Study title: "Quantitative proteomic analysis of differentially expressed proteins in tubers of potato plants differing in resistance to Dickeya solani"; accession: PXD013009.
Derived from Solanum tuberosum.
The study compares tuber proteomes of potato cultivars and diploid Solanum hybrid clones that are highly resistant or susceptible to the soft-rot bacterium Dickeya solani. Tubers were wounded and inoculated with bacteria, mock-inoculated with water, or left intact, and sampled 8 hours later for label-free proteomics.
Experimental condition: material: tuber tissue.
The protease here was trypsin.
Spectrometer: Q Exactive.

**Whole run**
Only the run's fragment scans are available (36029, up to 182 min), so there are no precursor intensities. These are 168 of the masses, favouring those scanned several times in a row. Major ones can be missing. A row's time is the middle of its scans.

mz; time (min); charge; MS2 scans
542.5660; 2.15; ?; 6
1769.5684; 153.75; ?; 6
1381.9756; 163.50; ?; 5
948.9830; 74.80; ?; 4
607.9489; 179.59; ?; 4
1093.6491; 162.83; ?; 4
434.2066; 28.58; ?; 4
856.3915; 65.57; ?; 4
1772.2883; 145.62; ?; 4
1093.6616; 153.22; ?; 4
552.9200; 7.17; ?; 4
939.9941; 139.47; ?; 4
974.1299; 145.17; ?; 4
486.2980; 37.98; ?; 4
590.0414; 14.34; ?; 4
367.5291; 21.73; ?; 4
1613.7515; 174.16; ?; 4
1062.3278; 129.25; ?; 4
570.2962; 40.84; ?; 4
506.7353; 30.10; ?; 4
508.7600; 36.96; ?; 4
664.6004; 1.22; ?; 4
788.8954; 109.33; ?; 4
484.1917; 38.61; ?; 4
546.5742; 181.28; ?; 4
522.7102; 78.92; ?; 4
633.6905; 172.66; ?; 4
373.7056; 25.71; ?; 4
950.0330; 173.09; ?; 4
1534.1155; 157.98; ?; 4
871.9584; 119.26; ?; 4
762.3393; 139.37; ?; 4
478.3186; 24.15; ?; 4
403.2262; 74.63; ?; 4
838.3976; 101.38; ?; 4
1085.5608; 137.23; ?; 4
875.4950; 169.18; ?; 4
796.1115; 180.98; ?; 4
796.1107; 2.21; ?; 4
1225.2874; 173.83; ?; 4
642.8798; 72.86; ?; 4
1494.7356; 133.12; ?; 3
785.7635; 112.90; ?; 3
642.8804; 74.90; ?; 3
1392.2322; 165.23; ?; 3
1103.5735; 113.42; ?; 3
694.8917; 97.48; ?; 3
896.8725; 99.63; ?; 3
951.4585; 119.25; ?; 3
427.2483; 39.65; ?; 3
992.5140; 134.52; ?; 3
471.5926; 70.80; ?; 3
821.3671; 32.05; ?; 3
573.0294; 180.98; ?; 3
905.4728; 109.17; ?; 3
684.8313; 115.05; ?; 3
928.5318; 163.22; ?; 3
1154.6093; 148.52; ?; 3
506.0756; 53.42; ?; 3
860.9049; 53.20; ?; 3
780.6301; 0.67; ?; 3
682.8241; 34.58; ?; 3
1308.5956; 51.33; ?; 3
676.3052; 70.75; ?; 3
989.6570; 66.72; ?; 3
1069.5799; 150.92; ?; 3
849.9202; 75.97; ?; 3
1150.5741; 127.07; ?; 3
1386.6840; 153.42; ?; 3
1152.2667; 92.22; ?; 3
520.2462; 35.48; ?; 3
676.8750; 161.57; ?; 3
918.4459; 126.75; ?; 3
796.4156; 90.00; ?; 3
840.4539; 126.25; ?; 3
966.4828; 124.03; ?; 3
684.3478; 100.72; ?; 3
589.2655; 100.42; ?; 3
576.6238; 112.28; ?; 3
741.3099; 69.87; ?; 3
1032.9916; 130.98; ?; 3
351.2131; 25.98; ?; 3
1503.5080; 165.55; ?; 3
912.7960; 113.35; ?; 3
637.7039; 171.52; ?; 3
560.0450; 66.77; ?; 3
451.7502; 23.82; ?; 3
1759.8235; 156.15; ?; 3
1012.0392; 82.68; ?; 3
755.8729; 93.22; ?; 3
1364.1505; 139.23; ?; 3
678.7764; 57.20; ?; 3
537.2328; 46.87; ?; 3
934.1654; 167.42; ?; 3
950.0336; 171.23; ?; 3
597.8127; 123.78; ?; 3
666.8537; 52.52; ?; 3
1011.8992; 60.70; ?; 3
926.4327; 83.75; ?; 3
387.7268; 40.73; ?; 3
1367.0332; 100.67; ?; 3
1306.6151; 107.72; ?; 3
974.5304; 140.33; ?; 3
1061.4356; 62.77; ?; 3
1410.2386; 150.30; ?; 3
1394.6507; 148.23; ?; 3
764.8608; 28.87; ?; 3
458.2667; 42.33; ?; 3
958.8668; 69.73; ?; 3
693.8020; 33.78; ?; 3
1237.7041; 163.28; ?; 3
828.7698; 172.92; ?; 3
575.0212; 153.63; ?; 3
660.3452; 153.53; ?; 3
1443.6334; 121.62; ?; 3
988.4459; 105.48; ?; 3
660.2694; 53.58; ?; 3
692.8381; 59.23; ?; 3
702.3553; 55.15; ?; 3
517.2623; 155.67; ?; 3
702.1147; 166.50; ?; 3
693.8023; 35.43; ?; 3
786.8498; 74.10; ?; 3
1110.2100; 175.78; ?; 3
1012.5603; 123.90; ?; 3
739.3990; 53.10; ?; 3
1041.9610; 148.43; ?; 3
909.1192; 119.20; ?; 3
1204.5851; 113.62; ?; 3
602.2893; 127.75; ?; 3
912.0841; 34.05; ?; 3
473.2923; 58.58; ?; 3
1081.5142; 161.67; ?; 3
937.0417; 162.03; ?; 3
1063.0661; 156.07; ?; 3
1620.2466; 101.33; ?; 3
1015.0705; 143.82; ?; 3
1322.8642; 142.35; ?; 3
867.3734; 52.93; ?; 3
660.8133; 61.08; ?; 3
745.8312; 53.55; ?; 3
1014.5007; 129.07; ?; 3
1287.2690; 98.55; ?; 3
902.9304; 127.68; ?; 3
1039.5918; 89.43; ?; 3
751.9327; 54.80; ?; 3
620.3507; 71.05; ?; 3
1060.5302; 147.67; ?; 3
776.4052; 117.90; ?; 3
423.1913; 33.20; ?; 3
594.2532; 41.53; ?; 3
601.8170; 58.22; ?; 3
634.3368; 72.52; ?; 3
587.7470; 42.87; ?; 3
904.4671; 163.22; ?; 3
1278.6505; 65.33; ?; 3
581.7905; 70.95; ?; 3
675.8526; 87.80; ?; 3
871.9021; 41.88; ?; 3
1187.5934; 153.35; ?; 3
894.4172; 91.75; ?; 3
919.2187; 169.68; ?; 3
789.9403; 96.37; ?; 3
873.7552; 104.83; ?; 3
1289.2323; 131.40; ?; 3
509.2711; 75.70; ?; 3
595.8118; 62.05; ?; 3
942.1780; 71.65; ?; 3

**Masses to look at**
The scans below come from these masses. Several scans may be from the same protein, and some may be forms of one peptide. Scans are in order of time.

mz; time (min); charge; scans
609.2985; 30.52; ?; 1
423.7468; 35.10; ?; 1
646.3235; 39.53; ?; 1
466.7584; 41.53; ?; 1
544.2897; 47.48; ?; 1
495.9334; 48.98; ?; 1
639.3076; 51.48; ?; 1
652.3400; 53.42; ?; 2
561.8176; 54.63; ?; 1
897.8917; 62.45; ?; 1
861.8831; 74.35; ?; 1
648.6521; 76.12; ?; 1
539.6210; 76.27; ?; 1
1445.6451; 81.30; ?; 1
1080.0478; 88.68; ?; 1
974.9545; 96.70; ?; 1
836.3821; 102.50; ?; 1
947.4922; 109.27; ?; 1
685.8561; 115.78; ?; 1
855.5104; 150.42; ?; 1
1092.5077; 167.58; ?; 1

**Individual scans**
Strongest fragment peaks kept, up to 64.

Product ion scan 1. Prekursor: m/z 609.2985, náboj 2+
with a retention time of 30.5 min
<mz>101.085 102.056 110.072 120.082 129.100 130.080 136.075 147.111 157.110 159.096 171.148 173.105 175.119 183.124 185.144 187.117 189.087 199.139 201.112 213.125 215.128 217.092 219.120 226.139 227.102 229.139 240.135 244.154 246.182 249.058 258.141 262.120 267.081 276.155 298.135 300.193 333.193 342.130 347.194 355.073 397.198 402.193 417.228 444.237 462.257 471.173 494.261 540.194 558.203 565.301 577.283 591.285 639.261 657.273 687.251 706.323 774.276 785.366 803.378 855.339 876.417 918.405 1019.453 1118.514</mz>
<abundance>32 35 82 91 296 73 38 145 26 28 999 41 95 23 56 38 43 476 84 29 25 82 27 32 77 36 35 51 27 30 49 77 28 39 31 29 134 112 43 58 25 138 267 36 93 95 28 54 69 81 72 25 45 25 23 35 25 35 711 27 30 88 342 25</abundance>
Interpretation: VVTDPEDESVK (secure, 99%)
Source protein: Histidine kinase/HSP90-like ATPase domain-containing protein (KY290_022828, A0ABQ7V5I5)
Ion assignments: 171.148: a2 | 803.378: y7 | 1019.453: y9 | 147.111: y1 | 402.193: y7^2 | 342.130: int DPE | 471.173: int PEDE | 462.257: y4 | 918.405: y8 | 227.102: int PE | 577.283: y5 | 558.203: int PEDES | 706.323: y6 | 102.056: imm(E) | 785.366: y7-18 | 300.193: b3 | 494.261: b5-18 | 246.182: y2 | 1118.514: y10 | 657.273: int PEDESV

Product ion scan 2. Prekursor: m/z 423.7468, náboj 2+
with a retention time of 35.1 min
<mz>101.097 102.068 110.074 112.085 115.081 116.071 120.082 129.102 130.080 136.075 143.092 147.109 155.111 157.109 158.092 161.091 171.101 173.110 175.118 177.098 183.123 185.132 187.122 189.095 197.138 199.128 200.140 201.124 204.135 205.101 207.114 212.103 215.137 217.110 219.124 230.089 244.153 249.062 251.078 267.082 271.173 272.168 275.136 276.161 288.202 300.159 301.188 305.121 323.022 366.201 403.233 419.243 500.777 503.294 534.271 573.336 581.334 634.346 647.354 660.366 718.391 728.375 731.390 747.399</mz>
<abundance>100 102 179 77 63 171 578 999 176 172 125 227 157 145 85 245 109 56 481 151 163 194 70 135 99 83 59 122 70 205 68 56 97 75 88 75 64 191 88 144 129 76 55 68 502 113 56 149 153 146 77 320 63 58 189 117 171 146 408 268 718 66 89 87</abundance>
Interpretation: KALDMIR (secure, 99%)
Source protein: Histidine kinase/HSP90-like ATPase domain-containing protein (KY290_022828, A0ABQ7V5I5)
Ion assignments: 718.391: y6 | 288.202: y2 | 175.118: y1 | 647.354: y5 | 419.243: y3 | 534.271: y4 | 157.109: y1-18 | 158.092: y1-17 | 200.140: b2

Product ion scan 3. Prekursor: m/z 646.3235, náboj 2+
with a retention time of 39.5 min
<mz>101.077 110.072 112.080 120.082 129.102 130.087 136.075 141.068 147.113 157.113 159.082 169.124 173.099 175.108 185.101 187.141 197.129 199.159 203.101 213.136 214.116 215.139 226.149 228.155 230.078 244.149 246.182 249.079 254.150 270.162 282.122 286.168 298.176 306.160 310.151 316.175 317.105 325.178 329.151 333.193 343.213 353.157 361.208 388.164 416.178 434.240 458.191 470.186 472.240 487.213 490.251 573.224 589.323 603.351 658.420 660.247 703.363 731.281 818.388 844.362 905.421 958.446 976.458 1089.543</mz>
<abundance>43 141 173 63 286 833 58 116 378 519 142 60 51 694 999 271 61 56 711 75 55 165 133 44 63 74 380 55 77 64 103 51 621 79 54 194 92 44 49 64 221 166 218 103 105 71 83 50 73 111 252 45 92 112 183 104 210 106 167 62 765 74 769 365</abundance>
Interpretation: TTLASDNVEDVK (secure, 99%)
Source protein: Histidine kinase/HSP90-like ATPase domain-containing protein (KY290_022828, A0ABQ7V5I5)
Ion assignments: 130.087: y1-17 | 976.458: y9 | 905.421: y8 | 203.101: b2 | 175.108: a2 | 298.176: b3-18 | 246.182: y2 | 147.113: y1 | 1089.543: y10 | 129.102: y1-18 | 490.251: y4 | 361.208: y3 | 703.363: y6 | 818.388: y7 | 215.139: int TL | 416.178: int SDNV | 589.323: y5 | 458.191: int DNVE | 958.446: y9-18 | 472.240: y4-18 | 230.078: int DN | 197.129: int TL-18

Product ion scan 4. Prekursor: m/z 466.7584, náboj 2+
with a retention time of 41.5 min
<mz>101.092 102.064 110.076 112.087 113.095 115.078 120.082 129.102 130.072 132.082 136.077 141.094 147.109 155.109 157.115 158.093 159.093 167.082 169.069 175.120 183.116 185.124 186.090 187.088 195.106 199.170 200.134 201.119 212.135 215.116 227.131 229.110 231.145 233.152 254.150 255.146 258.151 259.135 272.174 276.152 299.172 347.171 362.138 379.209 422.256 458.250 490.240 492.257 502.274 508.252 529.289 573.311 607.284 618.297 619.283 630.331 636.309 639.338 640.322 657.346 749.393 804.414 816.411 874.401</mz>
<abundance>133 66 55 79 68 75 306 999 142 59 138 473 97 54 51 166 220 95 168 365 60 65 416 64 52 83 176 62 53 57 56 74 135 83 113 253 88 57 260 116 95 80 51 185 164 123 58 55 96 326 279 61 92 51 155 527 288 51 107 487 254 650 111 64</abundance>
Interpretation: KFQAWPR (secure, 99%)
Source protein: ATOZI1 (LOC102587721, M1C6M1)
Ion assignments: 804.414: y6 | 657.346: y5 | 175.120: y1 | 120.082: imm(F) | 529.289: y4 | 272.174: y2 | 255.146: y2-17 | 159.093: imm(W) | 158.093: y1-17 | 458.250: y3 | 640.322: y5-17 | 347.171: int FQA | 112.087: imm(R-17)

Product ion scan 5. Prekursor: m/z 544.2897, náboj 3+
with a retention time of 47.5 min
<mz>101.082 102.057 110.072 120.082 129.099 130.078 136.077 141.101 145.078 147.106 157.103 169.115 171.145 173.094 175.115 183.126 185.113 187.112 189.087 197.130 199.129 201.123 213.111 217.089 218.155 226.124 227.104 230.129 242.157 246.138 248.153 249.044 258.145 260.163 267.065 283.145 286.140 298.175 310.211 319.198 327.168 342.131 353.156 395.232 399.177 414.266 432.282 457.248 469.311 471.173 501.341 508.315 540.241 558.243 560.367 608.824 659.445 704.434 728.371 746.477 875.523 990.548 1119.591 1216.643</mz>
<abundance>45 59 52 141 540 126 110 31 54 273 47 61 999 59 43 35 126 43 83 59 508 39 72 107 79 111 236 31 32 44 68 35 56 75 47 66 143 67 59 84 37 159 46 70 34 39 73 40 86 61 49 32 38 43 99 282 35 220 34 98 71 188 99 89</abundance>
Relative to scan 1, this peptide measures about 413.26 Da heavier. Moved by the same mass: that scan's y2 to 659.445 (y6 here), y4 to 875.523 (y8 here), y5 to 990.548 (y9 here), y6 to 1119.591 (y10 here), y7 to 1216.643 (y11 here).
Interpretation: VVTDPEDESVKLTAK (secure, 99%)
Source protein: Histidine kinase/HSP90-like ATPase domain-containing protein (KY290_022828, A0ABQ7V5I5)
Ion assignments: 608.824: y11^2 | 990.548: y9 | 1119.591: y10 | 746.477: y7 | 1216.643: y11 | 319.198: y3 | 432.282: y4 | 875.523: y8 | 102.057: imm(E) | 201.123: y2-17 | 659.445: y6

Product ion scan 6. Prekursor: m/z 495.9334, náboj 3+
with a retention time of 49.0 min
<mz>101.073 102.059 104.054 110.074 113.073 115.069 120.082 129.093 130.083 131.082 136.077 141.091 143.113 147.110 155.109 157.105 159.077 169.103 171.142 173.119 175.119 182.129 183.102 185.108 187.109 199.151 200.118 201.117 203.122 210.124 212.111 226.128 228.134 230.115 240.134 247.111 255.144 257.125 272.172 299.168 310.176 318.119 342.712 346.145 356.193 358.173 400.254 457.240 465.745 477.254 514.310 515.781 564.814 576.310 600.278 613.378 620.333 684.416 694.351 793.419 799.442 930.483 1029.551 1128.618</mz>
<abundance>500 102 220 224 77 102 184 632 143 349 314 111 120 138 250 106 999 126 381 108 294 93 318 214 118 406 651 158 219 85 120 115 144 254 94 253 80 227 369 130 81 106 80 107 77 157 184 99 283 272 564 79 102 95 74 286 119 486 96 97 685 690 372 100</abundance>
Interpretation: TGAQVVMDAVNKPR (secure, 99%)
Source protein: Inositol-1-monophosphatase (KY290_014166, A0ABQ7VNV2)
Ion assignments: 159.077: b2 | 930.483: y8 | 799.442: y7 | 514.310: y4 | 684.416: y6 | 1029.551: y9 | 272.172: y2 | 131.082: a2 | 175.119: y1 | 613.378: y5 | 465.745: y8^2 | 230.115: b3 | 257.125: int GAQ | 104.054: imm(M) | 358.173: b4 | 228.134: int QV | 620.333: y11-17^2 | 346.145: int VMD | 564.814: y10^2 | 1128.618: y10 | 457.240: b5 | 342.712: y6^2 | 255.144: y2-17 | 356.193: int GAQV

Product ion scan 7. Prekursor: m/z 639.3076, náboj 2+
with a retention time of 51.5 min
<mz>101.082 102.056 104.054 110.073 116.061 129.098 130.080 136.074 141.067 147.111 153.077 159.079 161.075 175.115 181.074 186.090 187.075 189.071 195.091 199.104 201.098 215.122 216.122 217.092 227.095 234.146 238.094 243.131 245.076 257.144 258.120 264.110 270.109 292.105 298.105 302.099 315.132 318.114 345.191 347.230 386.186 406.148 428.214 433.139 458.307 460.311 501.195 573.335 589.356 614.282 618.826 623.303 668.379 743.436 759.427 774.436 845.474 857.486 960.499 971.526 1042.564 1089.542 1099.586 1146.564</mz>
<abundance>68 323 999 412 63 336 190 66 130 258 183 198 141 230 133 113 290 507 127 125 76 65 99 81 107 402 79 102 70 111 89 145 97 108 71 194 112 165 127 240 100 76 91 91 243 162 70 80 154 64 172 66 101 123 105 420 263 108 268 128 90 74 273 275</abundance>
Interpretation: MGEDAGQELLSK (secure, 99%)
Source protein: hydroxymethylbilane synthase (KY290_011909, A0ABQ7W1Z9)
Ion assignments: 104.054: imm(M) | 189.071: b2 | 774.436: y7 | 234.146: y2 | 102.056: imm(E) | 1146.564: y11 | 960.499: y9 | 845.474: y8 | 147.111: y1 | 347.230: y3 | 302.099: int GED | 318.114: b3 | 460.311: y4 | 589.356: y5 | 161.075: a2 | 315.132: int GQE | 433.139: b4 | 428.214: int GQEL | 1089.542: y10 | 245.076: int ED

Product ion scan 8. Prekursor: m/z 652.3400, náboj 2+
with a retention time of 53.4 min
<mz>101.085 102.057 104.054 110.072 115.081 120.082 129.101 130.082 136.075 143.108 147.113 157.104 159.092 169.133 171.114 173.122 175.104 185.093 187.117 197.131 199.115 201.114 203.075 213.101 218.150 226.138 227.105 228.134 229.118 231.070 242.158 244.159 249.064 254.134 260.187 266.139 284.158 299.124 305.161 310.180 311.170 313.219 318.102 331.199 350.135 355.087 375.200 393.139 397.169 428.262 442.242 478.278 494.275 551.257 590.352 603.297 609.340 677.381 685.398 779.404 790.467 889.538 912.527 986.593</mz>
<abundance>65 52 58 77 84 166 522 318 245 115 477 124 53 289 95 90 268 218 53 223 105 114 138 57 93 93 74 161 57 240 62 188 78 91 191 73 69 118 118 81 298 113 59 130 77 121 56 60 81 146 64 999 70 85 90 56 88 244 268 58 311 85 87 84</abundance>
Interpretation: DDSPVLSGTTIAK (probable, 90%)
Source protein: Pectin acetylesterase (LOC102593635, M1C8D8)
Ion assignments: 129.101: y1-18 | 147.113: y1 | 790.467: y8 | 677.381: y7 | 218.150: y2 | 590.352: y6 | 889.538: y9 | 986.593: y10

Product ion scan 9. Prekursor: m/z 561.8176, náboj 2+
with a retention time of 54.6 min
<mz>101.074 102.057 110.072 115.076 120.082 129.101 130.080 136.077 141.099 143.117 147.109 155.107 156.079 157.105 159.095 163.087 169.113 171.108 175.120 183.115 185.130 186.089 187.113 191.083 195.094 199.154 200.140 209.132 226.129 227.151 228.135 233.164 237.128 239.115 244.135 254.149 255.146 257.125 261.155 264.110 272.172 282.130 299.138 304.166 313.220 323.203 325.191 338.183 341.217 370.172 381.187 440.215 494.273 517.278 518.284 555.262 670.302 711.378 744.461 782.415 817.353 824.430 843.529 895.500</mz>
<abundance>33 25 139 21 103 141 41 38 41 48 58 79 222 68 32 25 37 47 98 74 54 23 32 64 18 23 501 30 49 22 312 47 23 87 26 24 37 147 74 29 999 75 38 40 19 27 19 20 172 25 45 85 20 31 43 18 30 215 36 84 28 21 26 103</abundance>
Interpretation: NILAPGVADPR (secure, 98%)
Source protein: Pectin acetylesterase (LOC102593635, M1C8D8)
Ion assignments: 272.172: y2 | 200.140: a2 | 228.135: b2 | 711.378: y7 | 341.217: b3 | 895.500: y9 | 175.120: y1 | 440.215: int PGVAD | 782.415: y8 | 185.130: int LA | 255.146: y2-17 | 323.203: b3-18 | 370.172: y3-17 | 254.149: int PGV | 313.220: a3

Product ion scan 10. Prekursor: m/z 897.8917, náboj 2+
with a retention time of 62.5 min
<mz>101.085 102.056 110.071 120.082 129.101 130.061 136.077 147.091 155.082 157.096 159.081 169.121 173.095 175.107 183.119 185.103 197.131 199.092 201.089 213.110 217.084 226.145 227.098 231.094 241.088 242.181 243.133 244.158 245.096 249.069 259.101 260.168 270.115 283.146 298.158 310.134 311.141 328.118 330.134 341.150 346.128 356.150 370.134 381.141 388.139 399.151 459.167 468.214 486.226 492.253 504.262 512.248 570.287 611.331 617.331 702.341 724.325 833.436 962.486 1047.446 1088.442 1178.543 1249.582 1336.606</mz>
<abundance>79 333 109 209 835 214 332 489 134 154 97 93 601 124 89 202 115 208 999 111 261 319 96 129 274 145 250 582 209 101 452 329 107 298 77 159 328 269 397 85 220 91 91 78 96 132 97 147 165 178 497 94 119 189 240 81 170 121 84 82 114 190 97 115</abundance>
Interpretation: AEEESASEESELKDEL (secure, 99%)
Source protein: Histidine kinase/HSP90-like ATPase domain-containing protein (KY290_022828, A0ABQ7V5I5)
Ion assignments: 201.089: b2 | 173.095: a2 | 504.262: y4 | 330.134: b3 | 102.056: imm(E) | 243.133: y2-18 | 346.128: int EES | 1178.543: y10 | 724.325: y13-18^2 | 833.436: y7 | 1336.606: y12 | 459.167: b4 | 1249.582: y11 | 388.139: int EEE | 962.486: y8

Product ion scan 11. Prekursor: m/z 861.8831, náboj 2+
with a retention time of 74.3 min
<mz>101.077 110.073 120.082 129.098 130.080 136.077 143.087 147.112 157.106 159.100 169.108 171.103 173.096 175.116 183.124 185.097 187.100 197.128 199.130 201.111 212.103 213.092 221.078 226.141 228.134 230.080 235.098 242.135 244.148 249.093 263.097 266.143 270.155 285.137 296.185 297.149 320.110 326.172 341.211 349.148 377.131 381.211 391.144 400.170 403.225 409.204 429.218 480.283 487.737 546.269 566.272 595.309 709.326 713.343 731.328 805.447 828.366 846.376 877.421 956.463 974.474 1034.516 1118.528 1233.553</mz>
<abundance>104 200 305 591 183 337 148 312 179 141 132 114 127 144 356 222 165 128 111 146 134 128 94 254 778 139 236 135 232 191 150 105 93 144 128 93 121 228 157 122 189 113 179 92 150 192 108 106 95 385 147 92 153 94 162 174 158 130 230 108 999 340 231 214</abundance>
Interpretation: GAVC(+45.99)LDGSPPAYHFDK (secure, 99%)
Source protein: Pectin acetylesterase (LOC102593635, M1C8D8)
Ion assignments: 974.474: y8 | 228.134: b3 | 546.269: y4 | 136.077: imm(Y) | 147.112: y1 | 120.082: imm(F) | 1118.528: y10 | 877.421: y7 | 1233.553: y11 | 110.073: imm(H) | 409.204: y3 | 377.131: b4 | 731.328: b14^2 | 709.326: y5 | 566.272: int PPAYH | 320.110: int AVC(+45.99) | 956.463: y8-18 | 487.737: y8^2 | 713.343: int PPAYHF

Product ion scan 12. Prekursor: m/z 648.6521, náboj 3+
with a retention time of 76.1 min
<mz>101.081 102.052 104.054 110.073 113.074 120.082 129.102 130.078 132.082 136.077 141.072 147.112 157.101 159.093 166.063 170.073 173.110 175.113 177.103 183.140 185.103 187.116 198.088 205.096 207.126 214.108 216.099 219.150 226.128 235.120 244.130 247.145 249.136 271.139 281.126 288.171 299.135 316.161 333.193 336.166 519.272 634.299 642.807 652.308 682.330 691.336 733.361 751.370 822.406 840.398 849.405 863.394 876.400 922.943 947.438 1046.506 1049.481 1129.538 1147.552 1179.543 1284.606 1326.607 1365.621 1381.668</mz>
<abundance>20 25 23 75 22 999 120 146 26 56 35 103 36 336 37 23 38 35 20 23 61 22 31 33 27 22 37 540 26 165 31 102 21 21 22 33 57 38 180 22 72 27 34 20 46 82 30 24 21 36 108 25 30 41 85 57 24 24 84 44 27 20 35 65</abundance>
Interpretation: VFGGTTPHTVANNEWWK (secure, 99%)
Source protein: ATOZI1 (LOC102587721, M1C6M1)
Ion assignments: 120.082: imm(F) | 219.150: a2 | 159.093: imm(W) | 333.193: y2 | 235.120: int PH | 129.102: y1-18 | 849.405: y15^2 | 147.112: y1 | 247.145: b2 | 947.438: y7 | 1147.552: y9 | 691.336: y11^2 | 110.073: imm(H) | 519.272: y3 | 1381.668: y11 | 1046.506: y8 | 682.330: y11-18^2 | 922.943: y16^2 | 216.099: int GGT | 840.398: y15-18^2 | 642.807: y10^2 | 205.096: int FG | 198.088: int GGT-18 | 876.400: y6 | 207.126: int PH-28 | 634.299: y10-17^2 | 1284.606: y10 | 1129.538: y9-18 | 336.166: int TPH | 177.103: int FG-28

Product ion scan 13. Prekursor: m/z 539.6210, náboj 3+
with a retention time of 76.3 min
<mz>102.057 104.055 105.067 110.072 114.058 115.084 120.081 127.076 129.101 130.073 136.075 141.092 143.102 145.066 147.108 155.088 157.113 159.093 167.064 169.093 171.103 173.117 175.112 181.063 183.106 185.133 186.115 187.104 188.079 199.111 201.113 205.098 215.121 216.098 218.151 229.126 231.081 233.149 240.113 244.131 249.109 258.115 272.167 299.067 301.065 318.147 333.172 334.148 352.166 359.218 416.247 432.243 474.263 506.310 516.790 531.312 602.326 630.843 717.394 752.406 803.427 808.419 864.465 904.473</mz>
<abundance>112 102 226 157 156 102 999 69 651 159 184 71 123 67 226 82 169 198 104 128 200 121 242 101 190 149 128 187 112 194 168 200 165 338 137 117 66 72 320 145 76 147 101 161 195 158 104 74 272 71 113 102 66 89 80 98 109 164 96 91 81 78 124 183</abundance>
Interpretation: (+42.01)-ASGVVEKTEEELRK (probable, 90%)
Source protein: Pinin/SDK/MemA protein domain-containing protein (KY290_002893, A0ABQ7WRD7)
Ion assignments: 129.101: y1-18 | 904.473: y7 | 630.843: y10^2 | 752.406: y13^2 | 803.427: y6 | 516.790: y8^2

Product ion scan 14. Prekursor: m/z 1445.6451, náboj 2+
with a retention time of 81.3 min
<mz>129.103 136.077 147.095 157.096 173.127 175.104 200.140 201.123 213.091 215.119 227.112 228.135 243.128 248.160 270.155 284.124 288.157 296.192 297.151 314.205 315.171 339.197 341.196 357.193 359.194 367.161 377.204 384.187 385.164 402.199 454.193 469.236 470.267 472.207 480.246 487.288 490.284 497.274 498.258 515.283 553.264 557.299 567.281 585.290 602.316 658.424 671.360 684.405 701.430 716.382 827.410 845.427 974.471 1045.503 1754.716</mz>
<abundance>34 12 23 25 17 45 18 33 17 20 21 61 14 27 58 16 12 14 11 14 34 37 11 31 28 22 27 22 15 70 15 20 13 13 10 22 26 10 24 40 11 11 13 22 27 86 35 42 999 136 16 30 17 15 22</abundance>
Interpretation: SSLNISPDATVEEEEDEAEEPEIETK (probable, 90%)
Source protein: Histidine kinase/HSP90-like ATPase domain-containing protein (KY290_022828, A0ABQ7V5I5)
Ion assignments: 716.382: y6 | 402.199: b4 | 515.283: b5 | 129.103: y1-18 | 845.427: y7 | 359.194: y3-18 | 248.160: y2 | 602.316: b6 | 377.204: y3 | 490.284: y4 | 498.258: b5-17 | 384.187: b4-18 | 487.288: a5 | 585.290: b6-17 | 974.471: y8 | 284.124: int PDA | 827.410: y7-18 | 1045.503: y9 | 288.157: b3 | 497.274: b5-18

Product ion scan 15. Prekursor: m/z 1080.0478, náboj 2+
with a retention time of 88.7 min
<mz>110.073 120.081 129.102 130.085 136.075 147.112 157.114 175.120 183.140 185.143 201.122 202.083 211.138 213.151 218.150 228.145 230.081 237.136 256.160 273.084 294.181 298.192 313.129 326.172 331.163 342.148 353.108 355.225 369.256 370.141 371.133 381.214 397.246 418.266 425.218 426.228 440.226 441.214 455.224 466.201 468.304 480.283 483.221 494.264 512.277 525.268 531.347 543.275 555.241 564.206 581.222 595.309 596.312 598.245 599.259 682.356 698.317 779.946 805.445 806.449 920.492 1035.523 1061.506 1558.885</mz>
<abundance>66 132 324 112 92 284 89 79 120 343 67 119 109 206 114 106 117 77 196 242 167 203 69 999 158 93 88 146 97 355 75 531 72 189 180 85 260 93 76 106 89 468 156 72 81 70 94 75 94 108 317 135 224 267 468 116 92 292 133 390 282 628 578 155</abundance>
Interpretation: VLNSEVNDENGTDQLLSLAK (probable, 90%)
Source protein: ATP-dependent (S)-NAD(P)H-hydrate dehydratase (KY290_003916, A0ABQ7WW92)
Ion assignments: 129.102: y1-18 | 147.112: y1 | 418.266: y4 | 218.150: y2 | 130.085: y1-17 | 531.347: y5 | 543.275: b5 | 525.268: b5-18 | 201.122: y2-17

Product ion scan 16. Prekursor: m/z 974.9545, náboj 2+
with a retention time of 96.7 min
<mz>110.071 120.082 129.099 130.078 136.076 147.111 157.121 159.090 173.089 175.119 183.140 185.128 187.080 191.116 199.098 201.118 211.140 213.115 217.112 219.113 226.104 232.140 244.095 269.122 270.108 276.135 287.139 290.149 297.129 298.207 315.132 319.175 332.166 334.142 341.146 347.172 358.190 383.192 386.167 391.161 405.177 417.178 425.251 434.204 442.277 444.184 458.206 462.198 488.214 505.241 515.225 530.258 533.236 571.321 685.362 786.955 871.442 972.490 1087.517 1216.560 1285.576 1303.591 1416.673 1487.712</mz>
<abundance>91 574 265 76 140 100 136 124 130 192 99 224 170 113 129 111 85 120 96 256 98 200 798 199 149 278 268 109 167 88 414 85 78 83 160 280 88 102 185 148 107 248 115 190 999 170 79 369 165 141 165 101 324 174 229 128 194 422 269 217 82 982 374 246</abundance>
Interpretation: ADGAFAISEDTWNEPLGR (secure, 99%)
Source protein: Histidine kinase/HSP90-like ATPase domain-containing protein (KY290_022828, A0ABQ7V5I5)
Ion assignments: 442.277: y4 | 1303.591: y11 | 244.095: b3 | 120.082: imm(F) | 972.490: y8 | 315.132: b4 | 1416.673: y12 | 462.198: b5 | 533.236: b6 | 347.172: int GAFA | 276.135: int GAF | 1087.517: y9 | 219.113: int AF | 1487.712: y13 | 685.362: y6 | 185.128: int AI | 1216.560: y10 | 232.140: y2 | 871.442: y7 | 175.119: y1 | 434.204: a5 | 571.321: y5 | 444.184: b5-18 | 515.225: b6-18 | 341.146: int NEP | 391.161: int DGAF | 505.241: a6 | 159.090: imm(W) | 425.251: y4-17 | 191.116: int AF-28 | 290.149: int AFA | 1285.576: y11-18

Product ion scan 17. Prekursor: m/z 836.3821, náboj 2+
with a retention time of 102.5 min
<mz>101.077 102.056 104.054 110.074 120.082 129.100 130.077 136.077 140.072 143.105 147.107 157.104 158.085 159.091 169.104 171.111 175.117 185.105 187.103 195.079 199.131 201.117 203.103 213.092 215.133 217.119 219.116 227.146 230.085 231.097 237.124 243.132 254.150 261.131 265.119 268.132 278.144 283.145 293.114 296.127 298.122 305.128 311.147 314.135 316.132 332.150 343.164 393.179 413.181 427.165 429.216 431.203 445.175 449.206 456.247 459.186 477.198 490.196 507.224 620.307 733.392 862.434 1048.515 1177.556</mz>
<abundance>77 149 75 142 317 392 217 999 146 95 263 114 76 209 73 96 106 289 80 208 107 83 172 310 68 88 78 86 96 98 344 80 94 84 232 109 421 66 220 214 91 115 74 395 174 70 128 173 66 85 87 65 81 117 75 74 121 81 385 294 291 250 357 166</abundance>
Interpretation: ETTYEWELLNDMK (secure, 99%)
Source protein: Histidine kinase/HSP90-like ATPase domain-containing protein (KY290_022828, A0ABQ7V5I5)
Ion assignments: 136.077: imm(Y) | 314.135: b3-18 | 507.224: y4 | 1048.515: y8 | 620.307: y5 | 733.392: y6 | 862.434: y7 | 159.091: imm(W) | 393.179: y3 | 203.103: a2 | 1177.556: y9 | 102.056: a1 | 343.164: int LND | 477.198: b4-18 | 231.097: b2 | 429.216: int WEL | 427.165: int EWE-18 | 445.175: int EWE | 490.196: y4-17 | 104.054: imm(M) | 456.247: int LLND

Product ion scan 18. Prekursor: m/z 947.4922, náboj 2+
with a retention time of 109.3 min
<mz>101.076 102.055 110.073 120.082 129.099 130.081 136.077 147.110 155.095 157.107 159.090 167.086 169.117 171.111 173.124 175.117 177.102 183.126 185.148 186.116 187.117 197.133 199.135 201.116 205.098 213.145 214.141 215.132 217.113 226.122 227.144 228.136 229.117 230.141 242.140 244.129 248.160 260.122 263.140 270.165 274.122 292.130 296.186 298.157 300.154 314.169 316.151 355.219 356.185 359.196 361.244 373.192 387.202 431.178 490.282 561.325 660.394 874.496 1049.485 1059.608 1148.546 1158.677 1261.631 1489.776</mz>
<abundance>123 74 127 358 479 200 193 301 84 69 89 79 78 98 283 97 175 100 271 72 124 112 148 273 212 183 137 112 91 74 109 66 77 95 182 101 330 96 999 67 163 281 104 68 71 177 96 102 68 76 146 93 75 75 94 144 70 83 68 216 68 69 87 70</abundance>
Interpretation: GFSIDDTVGKDVVAELTK (secure, 99%)
Source protein: Hexokinase-2 (HXK2, Q9SQ76)
Ion assignments: 120.082: imm(F) | 248.160: y2 | 292.130: b3 | 1059.608: y10 | 205.098: b2 | 314.169: int DVV | 177.102: a2 | 274.122: b3-18 | 361.244: y3 | 561.325: y5 | 316.151: int SID | 874.496: y8 | 387.202: b4-18 | 431.178: int SIDD | 102.055: imm(E) | 300.154: int VAE | 660.394: y6 | 1489.776: y14 | 1158.677: y11

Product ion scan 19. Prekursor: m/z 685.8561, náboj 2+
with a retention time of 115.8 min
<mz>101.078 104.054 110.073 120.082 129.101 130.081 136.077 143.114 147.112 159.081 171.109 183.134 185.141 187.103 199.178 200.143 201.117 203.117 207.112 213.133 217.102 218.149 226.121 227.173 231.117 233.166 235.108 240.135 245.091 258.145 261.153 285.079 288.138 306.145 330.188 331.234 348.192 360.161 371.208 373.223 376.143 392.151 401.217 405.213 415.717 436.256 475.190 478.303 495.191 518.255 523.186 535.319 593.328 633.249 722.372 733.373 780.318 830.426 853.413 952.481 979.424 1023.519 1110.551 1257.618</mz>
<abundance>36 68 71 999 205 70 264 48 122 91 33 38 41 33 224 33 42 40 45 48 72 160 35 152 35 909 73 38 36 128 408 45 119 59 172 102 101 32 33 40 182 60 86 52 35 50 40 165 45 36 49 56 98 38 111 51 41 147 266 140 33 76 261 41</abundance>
Interpretation: IFSAVMEDFLAK (secure, 99%)
Source protein: Pectin acetylesterase (LOC102593635, M1C8D8)
Ion assignments: 120.082: imm(F) | 233.166: a2 | 853.413: y7 | 1110.551: y10 | 129.101: y1-18 | 478.303: y4 | 218.149: y2 | 952.481: y8 | 258.145: int SAV | 147.112: y1 | 722.372: y6 | 331.234: y3 | 348.192: b3 | 593.328: y5 | 401.217: b4-18 | 1023.519: y9 | 235.108: int FS | 104.054: imm(M) | 306.145: int FSA | 405.213: int FSAV | 523.186: int MEDF | 207.112: int FS-28 | 1257.618: y11 | 240.135: int SAV-18 | 231.117: int VM | 360.161: int VME

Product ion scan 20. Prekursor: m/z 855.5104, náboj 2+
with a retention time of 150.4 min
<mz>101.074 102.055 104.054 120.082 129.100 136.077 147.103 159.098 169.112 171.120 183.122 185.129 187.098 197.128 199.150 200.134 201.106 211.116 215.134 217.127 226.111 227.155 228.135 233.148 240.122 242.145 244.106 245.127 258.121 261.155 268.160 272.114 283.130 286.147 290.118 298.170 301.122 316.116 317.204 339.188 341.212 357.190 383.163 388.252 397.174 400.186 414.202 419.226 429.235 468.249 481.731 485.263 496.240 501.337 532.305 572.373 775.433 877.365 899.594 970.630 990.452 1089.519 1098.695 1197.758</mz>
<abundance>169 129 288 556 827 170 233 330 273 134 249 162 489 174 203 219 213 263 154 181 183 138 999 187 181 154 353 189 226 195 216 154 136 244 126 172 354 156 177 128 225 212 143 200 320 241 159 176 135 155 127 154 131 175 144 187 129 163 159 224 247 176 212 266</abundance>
Interpretation: LNEGVVQATLLALAGLK (secure, 99%)
Source protein: hydroxymethylbilane synthase (KY290_011909, A0ABQ7W1Z9)
Ion assignments: 228.135: b2 | 397.174: b4-17 | 1197.758: y12 | 400.186: int NEGV | 970.630: y10 | 1098.695: y11 | 388.252: y4 | 572.373: y6 | 501.337: y5 | 414.202: b4 | 899.594: y9 | 496.240: b5-17 | 102.055: imm(E)

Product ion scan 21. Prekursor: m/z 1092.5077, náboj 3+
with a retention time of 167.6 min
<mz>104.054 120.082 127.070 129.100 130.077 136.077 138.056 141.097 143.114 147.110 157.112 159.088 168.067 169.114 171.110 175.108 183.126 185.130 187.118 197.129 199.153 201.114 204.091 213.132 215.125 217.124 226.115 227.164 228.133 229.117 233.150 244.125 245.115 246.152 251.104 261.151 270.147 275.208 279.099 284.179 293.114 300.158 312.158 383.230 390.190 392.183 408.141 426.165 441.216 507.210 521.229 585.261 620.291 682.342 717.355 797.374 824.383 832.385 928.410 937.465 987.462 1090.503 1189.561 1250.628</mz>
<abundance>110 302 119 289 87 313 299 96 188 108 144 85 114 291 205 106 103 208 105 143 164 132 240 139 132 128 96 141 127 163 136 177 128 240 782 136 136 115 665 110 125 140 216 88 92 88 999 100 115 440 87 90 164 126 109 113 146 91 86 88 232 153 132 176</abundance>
Interpretation: DYEVILFTDPVDEYLMQYLMDYEDKK (probable, 90%)
Source protein: Histidine kinase/HSP90-like ATPase domain-containing protein (KY290_022828, A0ABQ7V5I5)
Ion assignments: 408.141: b3 | 251.104: a2 | 279.099: b2 | 507.210: b4 | 136.077: imm(Y) | 120.082: imm(F) | 312.158: int DPV | 620.291: b5 | 1090.503: y17^2 | 682.342: y5 | 275.208: y2 | 797.374: y6 | 104.054: imm(M) | 392.183: int YEV | 521.229: int DEYL | 928.410: y7

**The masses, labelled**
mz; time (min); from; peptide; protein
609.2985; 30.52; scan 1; VVTDPEDESVK; Histidine kinase/HSP90-like ATPase domain-containing protein (A0ABQ7V5I5)
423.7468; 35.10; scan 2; KALDMIR; Histidine kinase/HSP90-like ATPase domain-containing protein (A0ABQ7V5I5)
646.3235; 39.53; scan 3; TTLASDNVEDVK; Histidine kinase/HSP90-like ATPase domain-containing protein (A0ABQ7V5I5)
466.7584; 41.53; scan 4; KFQAWPR; ATOZI1 (M1C6M1)
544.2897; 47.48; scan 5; VVTDPEDESVKLTAK; Histidine kinase/HSP90-like ATPase domain-containing protein (A0ABQ7V5I5)
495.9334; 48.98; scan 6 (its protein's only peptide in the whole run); TGAQVVMDAVNKPR; Inositol-1-monophosphatase (A0ABQ7VNV2) (rests on one peptide)
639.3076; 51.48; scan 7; MGEDAGQELLSK; hydroxymethylbilane synthase (A0ABQ7W1Z9)
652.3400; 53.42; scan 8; DDSPVLSGTTIAK; Pectin acetylesterase (M1C8D8)
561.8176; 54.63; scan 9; NILAPGVADPR; Pectin acetylesterase (M1C8D8)
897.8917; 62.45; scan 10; AEEESASEESELKDEL; Histidine kinase/HSP90-like ATPase domain-containing protein (A0ABQ7V5I5)
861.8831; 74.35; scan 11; GAVC(+45.99)LDGSPPAYHFDK; Pectin acetylesterase (M1C8D8)
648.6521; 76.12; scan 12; VFGGTTPHTVANNEWWK; ATOZI1 (M1C6M1)
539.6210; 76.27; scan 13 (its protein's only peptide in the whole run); (+42.01)-ASGVVEKTEEELRK; Pinin/SDK/MemA protein domain-containing protein (A0ABQ7WRD7) (rests on one peptide)
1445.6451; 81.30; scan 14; SSLNISPDATVEEEEDEAEEPEIETK; Histidine kinase/HSP90-like ATPase domain-containing protein (A0ABQ7V5I5)
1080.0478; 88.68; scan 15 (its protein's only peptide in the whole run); VLNSEVNDENGTDQLLSLAK; ATP-dependent (S)-NAD(P)H-hydrate dehydratase (A0ABQ7WW92) (rests on one peptide)
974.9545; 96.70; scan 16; ADGAFAISEDTWNEPLGR; Histidine kinase/HSP90-like ATPase domain-containing protein (A0ABQ7V5I5)
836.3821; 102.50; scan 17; ETTYEWELLNDMK; Histidine kinase/HSP90-like ATPase domain-containing protein (A0ABQ7V5I5)
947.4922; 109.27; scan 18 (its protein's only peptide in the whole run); GFSIDDTVGKDVVAELTK; HXK2 (rests on one peptide)
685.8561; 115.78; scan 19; IFSAVMEDFLAK; Pectin acetylesterase (M1C8D8)
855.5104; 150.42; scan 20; LNEGVVQATLLALAGLK; hydroxymethylbilane synthase (A0ABQ7W1Z9)
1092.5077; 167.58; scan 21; DYEVILFTDPVDEYLMQYLMDYEDKK; Histidine kinase/HSP90-like ATPase domain-containing protein (A0ABQ7V5I5)

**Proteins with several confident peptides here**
- Scans 1, 2, 3, 5, 10, 14, 16, 17 and 21: 9 peptides of Histidine kinase/HSP90-like ATPase domain-containing protein (KY290_022828, A0ABQ7V5I5). These scans cover residues 228-245, 331-343, 472-478, 590-615, 647-658, 721-735 and 765-806 of its 806 residues.
- Scans 4 and 12: 2 peptides of ATOZI1 (LOC102587721, M1C6M1). These scans cover residues 29-45 and 50-56 of its 76 residues.
- Scans 7 and 20: 2 peptides of hydroxymethylbilane synthase (KY290_011909, A0ABQ7W1Z9). These scans cover residues 216-232 and 346-357 of its 365 residues.
- Scans 8, 9, 11 and 19: 4 peptides of Pectin acetylesterase (LOC102593635, M1C8D8). These scans cover residues 34-49, 144-155, 271-281 and 344-356 of its 387 residues.